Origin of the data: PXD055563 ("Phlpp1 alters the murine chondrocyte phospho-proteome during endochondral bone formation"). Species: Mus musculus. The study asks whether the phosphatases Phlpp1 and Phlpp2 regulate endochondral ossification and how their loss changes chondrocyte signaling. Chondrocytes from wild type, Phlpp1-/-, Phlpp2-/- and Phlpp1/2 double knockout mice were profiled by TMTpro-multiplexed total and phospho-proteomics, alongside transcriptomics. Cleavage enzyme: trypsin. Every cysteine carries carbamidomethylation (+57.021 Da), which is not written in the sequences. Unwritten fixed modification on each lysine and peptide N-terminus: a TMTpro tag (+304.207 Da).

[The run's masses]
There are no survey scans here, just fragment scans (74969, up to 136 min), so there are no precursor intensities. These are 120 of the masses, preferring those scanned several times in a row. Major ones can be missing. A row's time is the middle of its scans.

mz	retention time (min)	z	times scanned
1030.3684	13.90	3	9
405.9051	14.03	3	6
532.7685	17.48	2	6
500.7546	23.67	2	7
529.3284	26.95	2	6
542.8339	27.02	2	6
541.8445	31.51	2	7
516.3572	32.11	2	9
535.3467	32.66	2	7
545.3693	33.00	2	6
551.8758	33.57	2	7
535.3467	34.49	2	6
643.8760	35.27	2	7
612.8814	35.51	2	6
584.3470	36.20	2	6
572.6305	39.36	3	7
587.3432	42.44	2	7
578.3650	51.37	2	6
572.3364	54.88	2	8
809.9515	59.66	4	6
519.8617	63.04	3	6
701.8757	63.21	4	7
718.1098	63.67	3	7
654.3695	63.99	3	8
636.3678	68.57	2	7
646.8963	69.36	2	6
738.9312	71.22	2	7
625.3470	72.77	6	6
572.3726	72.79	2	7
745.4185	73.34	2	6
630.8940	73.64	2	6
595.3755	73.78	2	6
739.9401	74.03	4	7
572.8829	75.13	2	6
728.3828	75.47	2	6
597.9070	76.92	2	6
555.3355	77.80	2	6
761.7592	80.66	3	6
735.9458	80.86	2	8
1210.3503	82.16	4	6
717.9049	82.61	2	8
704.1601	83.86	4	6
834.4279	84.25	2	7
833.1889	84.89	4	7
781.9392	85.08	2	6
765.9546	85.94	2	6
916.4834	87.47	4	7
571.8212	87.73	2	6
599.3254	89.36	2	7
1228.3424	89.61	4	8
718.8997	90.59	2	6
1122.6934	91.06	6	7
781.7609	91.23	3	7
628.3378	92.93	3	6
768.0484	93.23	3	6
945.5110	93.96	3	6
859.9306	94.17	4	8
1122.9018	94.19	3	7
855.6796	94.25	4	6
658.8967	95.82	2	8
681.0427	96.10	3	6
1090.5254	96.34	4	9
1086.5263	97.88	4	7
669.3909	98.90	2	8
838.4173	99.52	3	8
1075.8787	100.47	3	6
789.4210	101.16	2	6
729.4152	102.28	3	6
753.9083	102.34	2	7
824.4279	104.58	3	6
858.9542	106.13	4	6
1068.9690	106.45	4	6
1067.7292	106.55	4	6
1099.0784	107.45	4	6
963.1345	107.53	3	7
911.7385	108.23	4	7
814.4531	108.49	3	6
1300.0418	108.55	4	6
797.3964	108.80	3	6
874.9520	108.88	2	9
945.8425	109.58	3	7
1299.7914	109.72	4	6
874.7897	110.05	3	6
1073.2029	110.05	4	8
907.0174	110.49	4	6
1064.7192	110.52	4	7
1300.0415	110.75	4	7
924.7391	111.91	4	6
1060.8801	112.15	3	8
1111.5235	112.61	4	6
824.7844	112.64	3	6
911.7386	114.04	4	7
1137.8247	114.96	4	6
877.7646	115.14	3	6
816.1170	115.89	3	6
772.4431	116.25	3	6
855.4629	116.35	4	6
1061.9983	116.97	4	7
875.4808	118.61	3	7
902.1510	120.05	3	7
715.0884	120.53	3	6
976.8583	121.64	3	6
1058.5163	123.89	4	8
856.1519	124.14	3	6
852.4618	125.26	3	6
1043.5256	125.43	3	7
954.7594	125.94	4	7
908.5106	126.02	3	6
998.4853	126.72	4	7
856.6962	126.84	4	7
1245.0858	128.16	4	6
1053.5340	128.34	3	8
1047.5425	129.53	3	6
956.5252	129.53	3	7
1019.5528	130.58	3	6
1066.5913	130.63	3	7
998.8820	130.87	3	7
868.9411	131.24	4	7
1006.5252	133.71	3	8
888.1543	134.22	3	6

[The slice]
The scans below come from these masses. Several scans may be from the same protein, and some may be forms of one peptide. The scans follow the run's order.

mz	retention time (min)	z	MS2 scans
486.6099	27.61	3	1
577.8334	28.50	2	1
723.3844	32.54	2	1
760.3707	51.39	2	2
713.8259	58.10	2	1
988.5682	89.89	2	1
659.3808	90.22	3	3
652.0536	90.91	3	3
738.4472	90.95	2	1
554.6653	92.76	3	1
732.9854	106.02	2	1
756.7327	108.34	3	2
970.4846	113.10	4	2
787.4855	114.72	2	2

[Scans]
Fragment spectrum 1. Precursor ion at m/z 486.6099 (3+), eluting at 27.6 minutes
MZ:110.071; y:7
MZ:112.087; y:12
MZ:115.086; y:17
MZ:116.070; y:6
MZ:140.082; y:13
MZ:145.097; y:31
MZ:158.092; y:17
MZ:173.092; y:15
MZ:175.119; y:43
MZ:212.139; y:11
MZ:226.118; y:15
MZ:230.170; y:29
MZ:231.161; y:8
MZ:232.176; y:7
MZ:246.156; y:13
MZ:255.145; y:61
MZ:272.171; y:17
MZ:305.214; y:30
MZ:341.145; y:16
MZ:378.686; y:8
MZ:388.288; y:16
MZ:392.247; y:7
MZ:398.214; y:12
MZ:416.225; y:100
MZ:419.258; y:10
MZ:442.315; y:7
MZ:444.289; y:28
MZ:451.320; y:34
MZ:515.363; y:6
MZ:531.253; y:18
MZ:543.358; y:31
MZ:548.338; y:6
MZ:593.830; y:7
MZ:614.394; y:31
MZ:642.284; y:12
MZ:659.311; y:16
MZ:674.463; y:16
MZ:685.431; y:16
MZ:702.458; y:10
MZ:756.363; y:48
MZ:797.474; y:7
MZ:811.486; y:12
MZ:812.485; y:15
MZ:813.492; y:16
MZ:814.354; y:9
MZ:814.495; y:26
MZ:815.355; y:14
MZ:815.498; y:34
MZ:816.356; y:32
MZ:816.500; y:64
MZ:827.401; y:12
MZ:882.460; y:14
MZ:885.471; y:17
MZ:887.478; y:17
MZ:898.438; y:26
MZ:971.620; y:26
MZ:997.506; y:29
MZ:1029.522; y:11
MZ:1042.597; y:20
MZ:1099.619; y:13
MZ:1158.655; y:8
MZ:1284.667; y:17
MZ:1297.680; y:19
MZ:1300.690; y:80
Explained peaks:
y1	175.119
y2	272.171
y4	416.225
y5	531.253
y6	659.311
y7	756.363
y7 2+	378.686
y8	827.401
y9	898.438
y10	997.506
b1 2+	231.161
b4	702.458
b7	1042.597
b8	1099.619
b9 2+	593.830
y1-NH3	158.092
y2-NH3	255.145
y4-H2O	398.214
y6-NH3	642.284
b2-NH3	543.358
b3-NH3	614.394
b4-NH3	685.431
a4	674.463
int. PQ	226.118
int. PQD	341.145
imm(R-NH3)	112.087
whole tag	305.214
Best candidate: RVAAPQDGSPR [very strong]

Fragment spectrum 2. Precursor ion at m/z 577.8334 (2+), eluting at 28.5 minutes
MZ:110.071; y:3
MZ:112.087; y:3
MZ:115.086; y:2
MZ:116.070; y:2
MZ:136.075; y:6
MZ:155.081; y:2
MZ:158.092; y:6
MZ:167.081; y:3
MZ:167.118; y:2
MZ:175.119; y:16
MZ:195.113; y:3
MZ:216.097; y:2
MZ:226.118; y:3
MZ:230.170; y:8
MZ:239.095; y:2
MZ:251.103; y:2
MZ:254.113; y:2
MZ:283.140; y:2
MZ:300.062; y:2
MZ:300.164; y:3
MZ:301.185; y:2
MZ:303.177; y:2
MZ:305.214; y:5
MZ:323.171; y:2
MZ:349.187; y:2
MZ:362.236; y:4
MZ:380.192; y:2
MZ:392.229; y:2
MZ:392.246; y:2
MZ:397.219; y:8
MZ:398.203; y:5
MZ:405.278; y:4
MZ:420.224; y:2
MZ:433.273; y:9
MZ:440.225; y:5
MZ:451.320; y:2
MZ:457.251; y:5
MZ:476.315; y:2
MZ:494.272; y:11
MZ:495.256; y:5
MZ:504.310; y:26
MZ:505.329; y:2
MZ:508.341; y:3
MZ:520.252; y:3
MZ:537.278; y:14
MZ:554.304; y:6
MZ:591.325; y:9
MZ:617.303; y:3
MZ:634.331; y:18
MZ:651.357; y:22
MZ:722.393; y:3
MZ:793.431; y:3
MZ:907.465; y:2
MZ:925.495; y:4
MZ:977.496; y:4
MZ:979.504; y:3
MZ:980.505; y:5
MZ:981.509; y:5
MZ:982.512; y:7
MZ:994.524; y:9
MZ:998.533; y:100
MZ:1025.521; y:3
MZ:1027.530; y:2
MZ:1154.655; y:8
Explained peaks:
y1	175.119
y3	303.177
y5	457.251
y6	554.304
y7	651.357
y8	722.393
y9	793.431
y9 2+	397.219
b1	362.236
b2	433.273
b3	504.310
y1-NH3	158.092
y5-NH3	440.225
y6-NH3	537.278
y7-NH3	634.331
a2	405.278
a3	476.315
parent	1154.655
int. PGA	226.118
int. PGAG	283.140
int. PPGA	323.171
int. PPPG	349.187
int. PPGAG	380.192
int. PPPGA	420.224
imm(R-NH3)	112.087
whole tag	305.214
Best candidate: GAAPPPGAGR [very strong]

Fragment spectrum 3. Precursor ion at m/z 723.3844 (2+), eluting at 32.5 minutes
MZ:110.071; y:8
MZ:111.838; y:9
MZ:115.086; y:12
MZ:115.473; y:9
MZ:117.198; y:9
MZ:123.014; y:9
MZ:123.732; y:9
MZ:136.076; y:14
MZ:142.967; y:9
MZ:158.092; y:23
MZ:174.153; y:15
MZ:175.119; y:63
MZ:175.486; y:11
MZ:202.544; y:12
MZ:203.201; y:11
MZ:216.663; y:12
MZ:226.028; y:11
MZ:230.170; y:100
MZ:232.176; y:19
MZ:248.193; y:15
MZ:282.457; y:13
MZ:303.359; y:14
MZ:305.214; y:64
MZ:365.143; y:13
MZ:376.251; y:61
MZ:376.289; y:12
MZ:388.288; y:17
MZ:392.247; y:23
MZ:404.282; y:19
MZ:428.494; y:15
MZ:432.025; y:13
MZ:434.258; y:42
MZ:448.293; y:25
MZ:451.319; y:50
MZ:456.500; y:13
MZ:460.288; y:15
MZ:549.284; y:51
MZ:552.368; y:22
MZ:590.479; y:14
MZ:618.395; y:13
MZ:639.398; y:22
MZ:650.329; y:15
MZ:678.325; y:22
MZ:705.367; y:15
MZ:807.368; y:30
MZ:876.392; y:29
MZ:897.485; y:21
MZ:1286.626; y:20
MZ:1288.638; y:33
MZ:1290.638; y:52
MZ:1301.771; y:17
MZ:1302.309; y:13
Explained peaks:
y1	451.319
y2	552.368
y3	639.398
y5	897.485
b1	434.258
b2	549.284
b3	678.325
b4	807.368
b5-H2O	876.392
a3	650.329
whole tag	305.214
Best candidate: EDEESTK [very strong]

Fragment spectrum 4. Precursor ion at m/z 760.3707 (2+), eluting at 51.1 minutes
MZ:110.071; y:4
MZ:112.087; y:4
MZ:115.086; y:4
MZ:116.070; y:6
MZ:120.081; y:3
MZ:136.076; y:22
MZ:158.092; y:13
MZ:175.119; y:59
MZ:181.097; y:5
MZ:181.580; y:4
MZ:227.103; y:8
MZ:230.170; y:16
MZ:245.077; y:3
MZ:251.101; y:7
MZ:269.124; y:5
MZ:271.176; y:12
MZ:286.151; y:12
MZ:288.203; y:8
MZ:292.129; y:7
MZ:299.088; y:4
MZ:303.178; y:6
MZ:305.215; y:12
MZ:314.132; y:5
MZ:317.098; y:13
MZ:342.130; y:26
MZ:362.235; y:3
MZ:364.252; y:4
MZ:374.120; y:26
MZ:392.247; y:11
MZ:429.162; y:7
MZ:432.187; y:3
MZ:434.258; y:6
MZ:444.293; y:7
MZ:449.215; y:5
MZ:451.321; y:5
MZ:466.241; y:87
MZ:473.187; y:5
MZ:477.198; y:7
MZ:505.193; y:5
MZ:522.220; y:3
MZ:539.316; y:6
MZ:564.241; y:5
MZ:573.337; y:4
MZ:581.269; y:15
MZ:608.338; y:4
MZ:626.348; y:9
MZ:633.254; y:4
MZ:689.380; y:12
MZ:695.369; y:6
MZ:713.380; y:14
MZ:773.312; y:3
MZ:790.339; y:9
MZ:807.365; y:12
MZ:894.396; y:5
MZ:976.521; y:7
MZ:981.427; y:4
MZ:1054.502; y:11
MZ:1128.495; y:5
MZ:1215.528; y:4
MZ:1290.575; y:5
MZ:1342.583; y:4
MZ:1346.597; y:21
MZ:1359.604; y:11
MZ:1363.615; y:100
Explained peaks:
y1	175.119
y2	303.178
y3	466.241
y4	581.269
y6	807.365
y7	894.396
y8	981.427
y9	1128.495
b1	392.247
b2	539.316
b3	626.348
b4	713.380
b7	1054.502
y1-NH3	158.092
y2-NH3	286.151
y3-NH3	449.215
y4-NH3	564.241
y6-NH3	790.339
b3-H2O	608.338
b4-H2O	695.369
a1	364.252
int. PE	227.103
int. ED	245.077
int. YQ	292.129
int. PED	342.130
int. SPED	429.162
int. PEDY	505.193
int. PEDYQ	633.254
imm(R-NH3)	112.087
imm(F)	120.081
imm(Y)	136.076
whole tag	305.215
Best candidate: SFSSPEDYQR [very strong]

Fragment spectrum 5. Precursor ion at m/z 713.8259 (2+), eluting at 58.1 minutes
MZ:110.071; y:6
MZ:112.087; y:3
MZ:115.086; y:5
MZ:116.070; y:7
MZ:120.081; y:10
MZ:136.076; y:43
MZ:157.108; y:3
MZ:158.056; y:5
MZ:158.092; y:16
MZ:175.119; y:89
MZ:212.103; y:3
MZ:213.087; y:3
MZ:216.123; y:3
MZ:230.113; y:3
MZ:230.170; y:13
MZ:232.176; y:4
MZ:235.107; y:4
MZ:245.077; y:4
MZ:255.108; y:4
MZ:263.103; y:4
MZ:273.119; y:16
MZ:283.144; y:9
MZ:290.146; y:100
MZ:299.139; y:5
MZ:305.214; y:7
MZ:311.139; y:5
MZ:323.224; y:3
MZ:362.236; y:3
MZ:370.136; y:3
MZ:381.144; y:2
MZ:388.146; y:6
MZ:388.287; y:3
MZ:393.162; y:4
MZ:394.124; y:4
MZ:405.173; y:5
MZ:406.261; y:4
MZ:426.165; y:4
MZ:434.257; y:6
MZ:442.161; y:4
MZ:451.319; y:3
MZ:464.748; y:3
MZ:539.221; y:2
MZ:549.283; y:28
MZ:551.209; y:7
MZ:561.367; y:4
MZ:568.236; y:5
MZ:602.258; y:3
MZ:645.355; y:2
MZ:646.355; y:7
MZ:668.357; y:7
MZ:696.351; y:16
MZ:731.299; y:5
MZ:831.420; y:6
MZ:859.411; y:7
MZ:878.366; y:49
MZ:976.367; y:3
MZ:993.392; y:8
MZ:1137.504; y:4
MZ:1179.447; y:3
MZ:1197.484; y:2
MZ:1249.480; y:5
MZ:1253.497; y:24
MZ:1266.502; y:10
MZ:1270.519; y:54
Explained peaks:
y1	175.119
y2	290.146
y3	405.173
y4	568.236
y5	731.299
y6	878.366
y7	993.392
b1	434.257
b2	549.283
b3	696.351
b4	859.411
b6	1137.504
y1-H2O	157.108
y1-NH3	158.092
y2-NH3	273.119
y3-NH3	388.146
y4-NH3	551.209
y7-NH3	976.367
a1	406.261
a3	668.357
a4	831.420
int. DF-CO	235.107
int. DF	263.103
int. FY-CO	283.144
int. FY	311.139
int. YDD	394.124
int. DFY	426.165
int. YYD	442.161
imm(R-NH3)	112.087
imm(F)	120.081
imm(Y)	136.076
whole tag	305.214
Best candidate: EDFYYDDR [very strong]

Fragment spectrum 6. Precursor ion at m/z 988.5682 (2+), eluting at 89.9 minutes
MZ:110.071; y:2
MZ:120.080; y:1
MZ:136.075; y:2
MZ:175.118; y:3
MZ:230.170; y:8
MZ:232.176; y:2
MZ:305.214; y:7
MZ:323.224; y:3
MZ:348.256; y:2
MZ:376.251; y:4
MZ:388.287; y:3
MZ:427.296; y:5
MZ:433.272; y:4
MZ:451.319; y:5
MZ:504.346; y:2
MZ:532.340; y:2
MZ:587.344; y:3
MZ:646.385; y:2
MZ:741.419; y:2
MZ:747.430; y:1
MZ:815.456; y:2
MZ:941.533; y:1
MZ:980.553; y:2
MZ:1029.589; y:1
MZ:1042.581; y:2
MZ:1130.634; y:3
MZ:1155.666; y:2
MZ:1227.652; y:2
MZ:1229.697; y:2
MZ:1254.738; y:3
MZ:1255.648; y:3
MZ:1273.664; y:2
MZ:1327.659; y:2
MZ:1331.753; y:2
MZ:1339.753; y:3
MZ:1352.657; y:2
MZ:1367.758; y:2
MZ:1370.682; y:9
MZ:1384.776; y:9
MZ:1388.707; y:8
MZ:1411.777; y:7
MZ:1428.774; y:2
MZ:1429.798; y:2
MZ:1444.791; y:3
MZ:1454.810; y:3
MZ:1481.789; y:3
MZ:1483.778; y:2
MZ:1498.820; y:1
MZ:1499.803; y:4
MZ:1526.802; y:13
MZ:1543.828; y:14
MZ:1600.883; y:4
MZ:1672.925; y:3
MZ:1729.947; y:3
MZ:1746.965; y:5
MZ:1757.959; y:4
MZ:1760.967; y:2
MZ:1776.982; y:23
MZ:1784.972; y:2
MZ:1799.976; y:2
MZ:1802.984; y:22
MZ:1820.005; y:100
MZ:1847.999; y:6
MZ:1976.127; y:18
Explained peaks:
y1	451.319
y4	815.456
y6	1029.589
y7	1130.634
y8	1229.697
y10	1444.791
y12	1600.883
b1	376.251
b2	433.272
b3	532.340
b4	646.385
b5	747.430
b11	1411.777
a1	348.256
a3	504.346
parent	1976.127
whole tag	305.214
Best candidate: AGVNTVTTLVENK with a sodium ion in place of a proton (+21.982 Da) (unlocalised) [weak]

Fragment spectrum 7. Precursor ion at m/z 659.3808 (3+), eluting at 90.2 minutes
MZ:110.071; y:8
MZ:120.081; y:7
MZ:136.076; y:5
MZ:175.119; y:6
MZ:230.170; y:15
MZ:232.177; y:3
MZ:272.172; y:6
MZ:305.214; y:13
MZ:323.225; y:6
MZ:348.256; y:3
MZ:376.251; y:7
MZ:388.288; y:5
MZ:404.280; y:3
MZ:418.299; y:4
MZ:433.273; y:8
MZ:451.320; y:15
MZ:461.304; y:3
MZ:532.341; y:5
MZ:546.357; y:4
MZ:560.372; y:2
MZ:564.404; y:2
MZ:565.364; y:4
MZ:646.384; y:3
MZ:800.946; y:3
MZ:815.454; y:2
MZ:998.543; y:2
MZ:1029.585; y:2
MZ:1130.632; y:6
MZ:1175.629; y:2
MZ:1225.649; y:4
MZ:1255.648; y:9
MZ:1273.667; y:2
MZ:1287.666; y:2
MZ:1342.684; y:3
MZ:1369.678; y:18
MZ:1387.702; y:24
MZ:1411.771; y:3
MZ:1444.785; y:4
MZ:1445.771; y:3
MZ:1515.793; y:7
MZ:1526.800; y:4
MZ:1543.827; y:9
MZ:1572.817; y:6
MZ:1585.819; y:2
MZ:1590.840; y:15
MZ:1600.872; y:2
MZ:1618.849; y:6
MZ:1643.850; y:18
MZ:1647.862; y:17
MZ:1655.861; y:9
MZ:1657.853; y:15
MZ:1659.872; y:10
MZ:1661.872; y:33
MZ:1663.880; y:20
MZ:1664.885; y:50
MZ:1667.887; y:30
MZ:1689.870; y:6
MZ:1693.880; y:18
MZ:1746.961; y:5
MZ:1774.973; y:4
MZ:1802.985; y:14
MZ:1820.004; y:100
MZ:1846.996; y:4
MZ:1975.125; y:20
Explained peaks:
y1	451.320
y2	565.364
y4	815.454
y6	1029.585
y7	1130.632
y10	1444.785
y12	1600.872
y12 2+	800.946
b1	376.251
b2	433.273
b3	532.341
b4	646.384
b11	1411.771
a1	348.256
whole tag	305.214
Best candidate: AGVNTVTTLVENK with a sodium ion in place of a proton (+21.982 Da) (unlocalised) [weak]

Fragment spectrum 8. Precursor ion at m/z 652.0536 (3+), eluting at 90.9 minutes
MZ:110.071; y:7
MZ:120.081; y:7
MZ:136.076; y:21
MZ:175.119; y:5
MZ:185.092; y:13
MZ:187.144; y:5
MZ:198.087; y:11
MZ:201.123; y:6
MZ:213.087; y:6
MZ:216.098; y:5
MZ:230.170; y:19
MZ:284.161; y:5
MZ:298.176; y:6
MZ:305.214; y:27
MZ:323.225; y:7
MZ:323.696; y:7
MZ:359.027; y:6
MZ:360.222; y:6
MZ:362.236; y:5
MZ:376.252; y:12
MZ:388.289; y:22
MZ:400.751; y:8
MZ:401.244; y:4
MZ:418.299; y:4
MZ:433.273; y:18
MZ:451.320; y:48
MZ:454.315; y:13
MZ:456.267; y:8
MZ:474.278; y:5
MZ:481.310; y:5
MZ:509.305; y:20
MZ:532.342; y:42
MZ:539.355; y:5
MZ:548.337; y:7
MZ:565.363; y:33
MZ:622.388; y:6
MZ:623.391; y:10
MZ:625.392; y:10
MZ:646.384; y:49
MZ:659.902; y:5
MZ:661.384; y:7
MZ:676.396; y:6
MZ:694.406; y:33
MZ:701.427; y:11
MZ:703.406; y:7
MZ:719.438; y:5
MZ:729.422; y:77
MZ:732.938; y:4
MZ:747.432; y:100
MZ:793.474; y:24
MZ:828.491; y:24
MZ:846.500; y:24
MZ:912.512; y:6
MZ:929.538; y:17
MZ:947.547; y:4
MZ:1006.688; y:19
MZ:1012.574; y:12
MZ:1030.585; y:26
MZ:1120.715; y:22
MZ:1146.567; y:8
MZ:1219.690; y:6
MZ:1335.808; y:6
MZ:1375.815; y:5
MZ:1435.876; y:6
Explained peaks:
y1	451.320
y2	565.363
y3	694.406
y4	793.474
b1	376.252
b2	433.273
b3	532.342
b4	646.384
b5	747.432
b6	846.500
b7	947.547
y2-NH3	548.337
y3-H2O	676.396
b5-H2O	729.422
b6-H2O	828.491
b7-H2O	929.538
b8-H2O	1030.585
a5	719.438
int. NT-H2O	198.087
int. TV	201.123
int. NT	216.098
whole tag	305.214
Best candidate: AGVNTVTTLVENK [very strong]

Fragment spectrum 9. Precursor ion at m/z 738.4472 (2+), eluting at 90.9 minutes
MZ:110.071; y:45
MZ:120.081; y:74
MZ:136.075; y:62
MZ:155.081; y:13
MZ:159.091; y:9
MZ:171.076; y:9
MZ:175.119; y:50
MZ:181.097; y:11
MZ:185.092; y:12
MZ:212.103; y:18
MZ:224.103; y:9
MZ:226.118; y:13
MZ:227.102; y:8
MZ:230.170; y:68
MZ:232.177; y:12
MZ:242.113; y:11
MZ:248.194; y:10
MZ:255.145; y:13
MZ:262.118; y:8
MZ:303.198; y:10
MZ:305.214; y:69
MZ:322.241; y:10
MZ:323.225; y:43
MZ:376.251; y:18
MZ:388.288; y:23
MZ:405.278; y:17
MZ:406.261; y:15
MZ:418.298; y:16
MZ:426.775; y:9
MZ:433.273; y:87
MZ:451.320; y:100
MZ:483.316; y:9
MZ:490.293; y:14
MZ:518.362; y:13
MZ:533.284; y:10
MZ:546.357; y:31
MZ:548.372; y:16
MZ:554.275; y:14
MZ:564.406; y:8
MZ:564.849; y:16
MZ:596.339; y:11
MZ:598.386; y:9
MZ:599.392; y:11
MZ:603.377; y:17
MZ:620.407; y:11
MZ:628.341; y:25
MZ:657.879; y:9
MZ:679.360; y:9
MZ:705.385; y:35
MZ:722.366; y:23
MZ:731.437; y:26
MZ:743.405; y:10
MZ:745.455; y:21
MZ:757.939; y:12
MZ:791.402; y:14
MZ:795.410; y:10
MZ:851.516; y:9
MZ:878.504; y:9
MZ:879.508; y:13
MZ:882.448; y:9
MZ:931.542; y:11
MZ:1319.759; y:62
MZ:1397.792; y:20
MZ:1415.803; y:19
Explained peaks:
y1	451.320
y2	598.386
y3	745.455
b1	433.273
b2	546.357
b3	603.377
b4	731.437
b5	878.504
a1	405.278
a2	518.362
imm(F)	120.081
whole tag	305.214
Best candidate: QIGQFFK [very strong]

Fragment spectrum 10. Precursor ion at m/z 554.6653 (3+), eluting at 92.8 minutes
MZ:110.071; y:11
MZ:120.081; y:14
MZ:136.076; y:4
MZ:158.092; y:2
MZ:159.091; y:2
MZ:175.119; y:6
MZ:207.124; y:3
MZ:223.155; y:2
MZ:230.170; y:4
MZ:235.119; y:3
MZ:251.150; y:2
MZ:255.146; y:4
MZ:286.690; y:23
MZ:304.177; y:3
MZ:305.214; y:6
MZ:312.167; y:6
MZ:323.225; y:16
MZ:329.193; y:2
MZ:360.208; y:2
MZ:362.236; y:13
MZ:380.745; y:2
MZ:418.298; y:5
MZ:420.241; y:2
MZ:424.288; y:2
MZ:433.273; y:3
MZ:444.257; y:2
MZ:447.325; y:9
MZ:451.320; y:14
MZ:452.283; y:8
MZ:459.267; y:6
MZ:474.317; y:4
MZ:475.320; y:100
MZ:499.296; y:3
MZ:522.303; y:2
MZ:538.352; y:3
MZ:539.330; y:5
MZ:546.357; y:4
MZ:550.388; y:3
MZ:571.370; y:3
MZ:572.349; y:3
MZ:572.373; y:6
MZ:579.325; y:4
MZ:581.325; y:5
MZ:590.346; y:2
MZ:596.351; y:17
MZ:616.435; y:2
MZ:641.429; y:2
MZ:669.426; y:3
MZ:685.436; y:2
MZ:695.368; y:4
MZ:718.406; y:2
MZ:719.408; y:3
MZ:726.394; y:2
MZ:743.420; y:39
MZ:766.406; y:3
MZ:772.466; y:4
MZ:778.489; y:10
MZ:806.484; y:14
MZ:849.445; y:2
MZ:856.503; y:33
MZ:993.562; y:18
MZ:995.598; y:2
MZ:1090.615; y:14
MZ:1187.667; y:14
Explained peaks:
y1	175.119
y3	329.193
y5	539.330
y6	596.351
y7	743.420
y8	856.503
y9	993.562
y10	1090.615
y11	1187.667
b1	362.236
b2	475.320
b3	572.373
b4	669.426
b5	806.484
y1-NH3	158.092
y2-NH3	255.146
y3-NH3	312.167
y5-NH3	522.303
y6-NH3	579.325
y7-NH3	726.394
y8-NH3 2+	420.241
a2	447.325
a4	641.429
a5	778.489
int. PH-CO	207.124
int. HL-CO	223.155
int. PH	235.119
int. HL	251.150
imm(H)	110.071
imm(F)	120.081
whole tag	305.214
Best candidate: GLPPHLFGPLGPR [very strong]

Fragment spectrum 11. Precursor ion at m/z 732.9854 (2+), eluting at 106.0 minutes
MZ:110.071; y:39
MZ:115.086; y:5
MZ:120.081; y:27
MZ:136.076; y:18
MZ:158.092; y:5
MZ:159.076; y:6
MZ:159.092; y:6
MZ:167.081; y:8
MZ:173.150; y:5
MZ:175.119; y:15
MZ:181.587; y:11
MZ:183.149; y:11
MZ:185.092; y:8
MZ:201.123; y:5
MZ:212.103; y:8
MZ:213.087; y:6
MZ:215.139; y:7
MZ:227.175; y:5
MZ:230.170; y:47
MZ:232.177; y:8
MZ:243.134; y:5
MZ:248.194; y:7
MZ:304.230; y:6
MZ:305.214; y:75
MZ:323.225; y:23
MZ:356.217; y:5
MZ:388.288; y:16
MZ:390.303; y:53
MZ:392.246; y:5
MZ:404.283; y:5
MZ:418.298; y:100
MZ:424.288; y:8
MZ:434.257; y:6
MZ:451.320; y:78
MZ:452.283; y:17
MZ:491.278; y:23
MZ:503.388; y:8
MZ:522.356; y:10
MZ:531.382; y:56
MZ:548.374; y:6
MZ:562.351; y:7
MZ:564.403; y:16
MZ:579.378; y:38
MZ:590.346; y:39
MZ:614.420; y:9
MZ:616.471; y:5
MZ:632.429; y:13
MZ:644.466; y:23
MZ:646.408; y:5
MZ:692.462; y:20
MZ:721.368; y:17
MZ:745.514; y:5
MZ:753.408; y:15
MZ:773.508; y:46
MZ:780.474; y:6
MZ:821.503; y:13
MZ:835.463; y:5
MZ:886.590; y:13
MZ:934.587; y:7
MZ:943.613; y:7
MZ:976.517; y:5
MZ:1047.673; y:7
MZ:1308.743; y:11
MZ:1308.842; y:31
Explained peaks:
y1	451.320
y2	522.356
y3	579.378
y4	692.462
y5	821.503
y6	934.587
y7	1047.673
b1	418.298
b2	531.382
b3	644.466
b4	773.508
b5	886.590
b6	943.613
y3-NH3	562.351
a1	390.303
a2	503.388
a3	616.471
a4	745.514
int. LE-CO	215.139
int. LL	227.175
int. LE	243.134
int. LLE	356.217
whole tag	305.214
Best candidate: ILLEIGAK [very strong]

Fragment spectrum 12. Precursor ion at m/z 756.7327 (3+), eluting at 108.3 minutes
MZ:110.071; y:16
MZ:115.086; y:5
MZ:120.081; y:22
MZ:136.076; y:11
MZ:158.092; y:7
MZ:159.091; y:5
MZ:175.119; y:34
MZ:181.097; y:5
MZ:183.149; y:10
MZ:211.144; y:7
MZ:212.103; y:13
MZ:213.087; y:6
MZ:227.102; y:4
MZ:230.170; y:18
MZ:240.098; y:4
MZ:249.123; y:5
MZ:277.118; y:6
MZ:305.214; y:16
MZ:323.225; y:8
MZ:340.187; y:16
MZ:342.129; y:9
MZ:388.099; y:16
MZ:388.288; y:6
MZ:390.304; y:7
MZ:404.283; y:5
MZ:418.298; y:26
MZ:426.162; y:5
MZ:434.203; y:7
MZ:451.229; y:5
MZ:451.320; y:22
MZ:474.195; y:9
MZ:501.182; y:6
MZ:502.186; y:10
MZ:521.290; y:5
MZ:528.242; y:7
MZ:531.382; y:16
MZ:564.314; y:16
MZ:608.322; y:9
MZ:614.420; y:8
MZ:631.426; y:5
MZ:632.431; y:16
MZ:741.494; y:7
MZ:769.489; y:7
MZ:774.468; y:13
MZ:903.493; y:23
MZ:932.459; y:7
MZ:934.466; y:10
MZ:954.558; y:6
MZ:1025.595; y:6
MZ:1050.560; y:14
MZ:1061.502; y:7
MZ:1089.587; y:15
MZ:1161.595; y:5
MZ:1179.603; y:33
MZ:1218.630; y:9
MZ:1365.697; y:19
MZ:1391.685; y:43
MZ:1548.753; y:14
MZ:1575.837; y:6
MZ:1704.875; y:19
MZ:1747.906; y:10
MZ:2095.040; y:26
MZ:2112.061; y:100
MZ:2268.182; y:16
Explained peaks:
y1	175.119
y3	451.229
y4	564.314
y7	903.493
y8	1050.560
y9	1179.603
y11	1391.685
y14	1747.906
b2	521.290
b3	608.322
b7	1089.587
b8	1218.630
b9	1365.697
b11	1575.837
b12	1704.875
y1-NH3	158.092
y3-NH3	434.203
y9-H2O	1161.595
parent	2268.182
int. PLE	340.187
int. PDE	342.129
imm(F)	120.081
whole tag	305.214
Best candidate: SESIRPDEFPLEIFER [very strong]

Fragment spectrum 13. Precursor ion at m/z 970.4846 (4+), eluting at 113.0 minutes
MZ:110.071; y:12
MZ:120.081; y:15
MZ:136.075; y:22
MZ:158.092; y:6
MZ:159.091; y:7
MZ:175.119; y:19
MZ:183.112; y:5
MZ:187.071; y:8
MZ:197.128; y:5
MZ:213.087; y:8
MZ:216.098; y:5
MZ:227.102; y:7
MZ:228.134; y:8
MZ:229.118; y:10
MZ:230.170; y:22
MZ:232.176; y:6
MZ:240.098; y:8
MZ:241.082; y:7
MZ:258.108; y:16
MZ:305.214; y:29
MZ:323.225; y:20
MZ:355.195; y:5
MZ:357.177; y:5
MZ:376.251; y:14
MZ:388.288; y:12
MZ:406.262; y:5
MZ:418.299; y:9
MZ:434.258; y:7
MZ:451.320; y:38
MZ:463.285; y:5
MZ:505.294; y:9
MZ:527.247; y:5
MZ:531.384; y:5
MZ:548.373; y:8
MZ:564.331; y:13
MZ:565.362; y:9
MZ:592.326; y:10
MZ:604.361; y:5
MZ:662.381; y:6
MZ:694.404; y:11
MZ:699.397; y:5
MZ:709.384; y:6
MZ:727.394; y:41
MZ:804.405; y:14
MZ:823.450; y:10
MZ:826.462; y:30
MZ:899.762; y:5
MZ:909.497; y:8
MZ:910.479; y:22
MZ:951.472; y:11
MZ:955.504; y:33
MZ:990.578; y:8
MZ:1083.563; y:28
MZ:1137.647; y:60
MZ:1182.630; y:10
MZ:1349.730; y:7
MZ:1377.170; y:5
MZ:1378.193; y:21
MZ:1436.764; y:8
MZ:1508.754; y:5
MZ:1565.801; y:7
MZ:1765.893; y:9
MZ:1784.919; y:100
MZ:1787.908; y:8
Explained peaks:
y1	451.320
y2	565.362
y3	694.404
y4	823.450
y5	910.479
b2	463.285
b3	564.331
b4	727.394
b5	826.462
b6	955.504
b7	1083.563
b8	1182.630
b4-H2O	709.384
a4	699.397
int. VEQ	357.177
imm(Y)	136.075
whole tag	305.214
Best candidate: GTTYVEQVQEELGELDETSQVETVSEENK [strong]

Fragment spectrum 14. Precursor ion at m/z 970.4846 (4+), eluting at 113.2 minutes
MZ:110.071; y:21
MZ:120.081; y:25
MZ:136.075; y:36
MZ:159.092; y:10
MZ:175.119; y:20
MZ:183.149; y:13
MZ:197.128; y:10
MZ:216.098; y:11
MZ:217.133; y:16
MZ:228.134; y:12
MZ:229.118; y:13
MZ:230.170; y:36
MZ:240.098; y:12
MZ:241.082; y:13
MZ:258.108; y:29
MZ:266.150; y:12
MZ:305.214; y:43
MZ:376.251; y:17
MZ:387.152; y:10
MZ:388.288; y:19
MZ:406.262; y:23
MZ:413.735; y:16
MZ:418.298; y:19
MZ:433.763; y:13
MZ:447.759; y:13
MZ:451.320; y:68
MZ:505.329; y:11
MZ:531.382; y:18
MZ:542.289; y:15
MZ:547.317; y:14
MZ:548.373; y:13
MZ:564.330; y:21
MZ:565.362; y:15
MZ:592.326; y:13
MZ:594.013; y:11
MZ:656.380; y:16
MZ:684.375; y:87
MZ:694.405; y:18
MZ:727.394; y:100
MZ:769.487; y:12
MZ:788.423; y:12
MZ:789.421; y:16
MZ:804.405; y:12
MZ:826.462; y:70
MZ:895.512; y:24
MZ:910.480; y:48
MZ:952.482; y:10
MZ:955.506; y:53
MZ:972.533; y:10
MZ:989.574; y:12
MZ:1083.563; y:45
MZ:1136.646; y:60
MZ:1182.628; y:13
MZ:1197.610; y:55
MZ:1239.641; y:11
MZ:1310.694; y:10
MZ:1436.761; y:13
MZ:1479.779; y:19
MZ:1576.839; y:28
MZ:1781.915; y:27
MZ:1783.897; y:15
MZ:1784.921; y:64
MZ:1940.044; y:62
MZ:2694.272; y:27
The same precursor as scan 13 and at about the same time. Recurring here: that scan's b5, b6, b7, b8, y1, y2, y3 and y5.
Explained peaks:
y1	451.320
y2	565.362
y3	694.405
y5	910.480
y8	1239.641
y13	1783.897
b3	564.330
b4	727.394
b5	826.462
b6	955.506
b7	1083.563
b8	1182.628
b9	1310.694
int. QEE	387.152
imm(Y)	136.075
whole tag	305.214
Best candidate: GTTYVEQVQEELGELDETSQVETVSEENK [strong]
Further peaks fit a co-eluting peptide: AESPDFPYLNTLLR (2+), giving y1 175.119, b3 592.326, b5 804.405, y8 989.574, y9 1136.646

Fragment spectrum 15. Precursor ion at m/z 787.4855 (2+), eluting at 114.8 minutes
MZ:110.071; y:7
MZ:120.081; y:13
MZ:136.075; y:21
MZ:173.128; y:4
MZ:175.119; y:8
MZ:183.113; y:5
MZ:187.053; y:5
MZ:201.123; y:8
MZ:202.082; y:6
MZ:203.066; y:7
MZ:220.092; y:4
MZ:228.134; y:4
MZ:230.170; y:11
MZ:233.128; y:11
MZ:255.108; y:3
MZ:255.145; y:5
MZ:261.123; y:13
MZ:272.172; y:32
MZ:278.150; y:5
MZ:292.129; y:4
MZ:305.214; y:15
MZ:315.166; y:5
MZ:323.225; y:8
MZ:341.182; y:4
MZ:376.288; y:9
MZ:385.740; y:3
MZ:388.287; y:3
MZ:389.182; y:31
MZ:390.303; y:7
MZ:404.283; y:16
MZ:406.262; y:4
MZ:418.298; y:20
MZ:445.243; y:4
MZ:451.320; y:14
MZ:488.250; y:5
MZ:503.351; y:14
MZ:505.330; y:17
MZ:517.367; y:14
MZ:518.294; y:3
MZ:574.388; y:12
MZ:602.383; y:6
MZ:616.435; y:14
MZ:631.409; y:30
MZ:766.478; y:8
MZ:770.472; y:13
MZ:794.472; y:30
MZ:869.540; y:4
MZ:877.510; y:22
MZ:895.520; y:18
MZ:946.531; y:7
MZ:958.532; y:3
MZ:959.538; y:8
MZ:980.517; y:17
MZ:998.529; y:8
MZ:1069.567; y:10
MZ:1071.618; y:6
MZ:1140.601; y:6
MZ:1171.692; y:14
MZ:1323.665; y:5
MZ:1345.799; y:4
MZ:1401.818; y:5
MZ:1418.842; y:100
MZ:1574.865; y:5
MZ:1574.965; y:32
Explained peaks:
y1	175.119
y2	272.172
y8	958.532
y9	1071.618
b1	404.283
b2	503.351
b3	616.435
y2-NH3	255.145
a1	376.288
imm(F)	120.081
whole tag	305.214
Best candidate: VVLPTFVLEPR [very strong]

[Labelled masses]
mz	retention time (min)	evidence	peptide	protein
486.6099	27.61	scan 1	RVAAPQDGSPR	Sra1
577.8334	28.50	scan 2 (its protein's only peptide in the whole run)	GAAPPPGAGR	Ttc14 (rests on one peptide)
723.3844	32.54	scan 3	EDEESTK	Trip12
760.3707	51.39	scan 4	SFSSPEDYQR	Rbm7
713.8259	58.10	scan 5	EDFYYDDR	Rbm7
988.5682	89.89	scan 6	AGVNTVTTLVENK with a sodium ion in place of a proton (+21.982 Da) (unlocalised) (only a guess)	Rpl7a, if the peptide is right
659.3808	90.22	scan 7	AGVNTVTTLVENK with a sodium ion in place of a proton (+21.982 Da); the site is not settled (only a guess)	Rpl7a, if the peptide is right
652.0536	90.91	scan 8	AGVNTVTTLVENK	Rpl7a
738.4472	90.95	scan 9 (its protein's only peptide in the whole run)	QIGQFFK	Slc7a2 (rests on one peptide)
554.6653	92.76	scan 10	GLPPHLFGPLGPR	Trip12
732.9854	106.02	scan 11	ILLEIGAK	Plcb3
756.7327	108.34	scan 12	SESIRPDEFPLEIFER	Plcb3
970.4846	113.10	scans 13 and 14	GTTYVEQVQEELGELDETSQVETVSEENK	Osbpl5
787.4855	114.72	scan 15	VVLPTFVLEPR	Osbpl5

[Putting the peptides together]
- Scans 3 and 10: 2 peptides of E3 ubiquitin-protein ligase TRIP12 (Trip12, G5E870). These scans cover residues 416-428 and 1436-1442 of its 2025 residues.
- Scans 4 and 5: 2 peptides of RNA-binding protein 7 (Rbm7, Q9CQT2). These scans cover residues 134-143 and 232-239 of its 265 residues.
- Scans 11 and 12: 2 peptides of 1-phosphatidylinositol 4,5-bisphosphate phosphodiesterase beta-3 (Plcb3, P51432). These scans cover residues 200-215 and 229-236 of its 1234 residues.
- Scans 13, 14 and 15: 2 peptides of Oxysterol-binding protein-related protein 5 (Osbpl5, Q9ER64). These scans cover residues 339-367 and 386-396 of its 874 residues.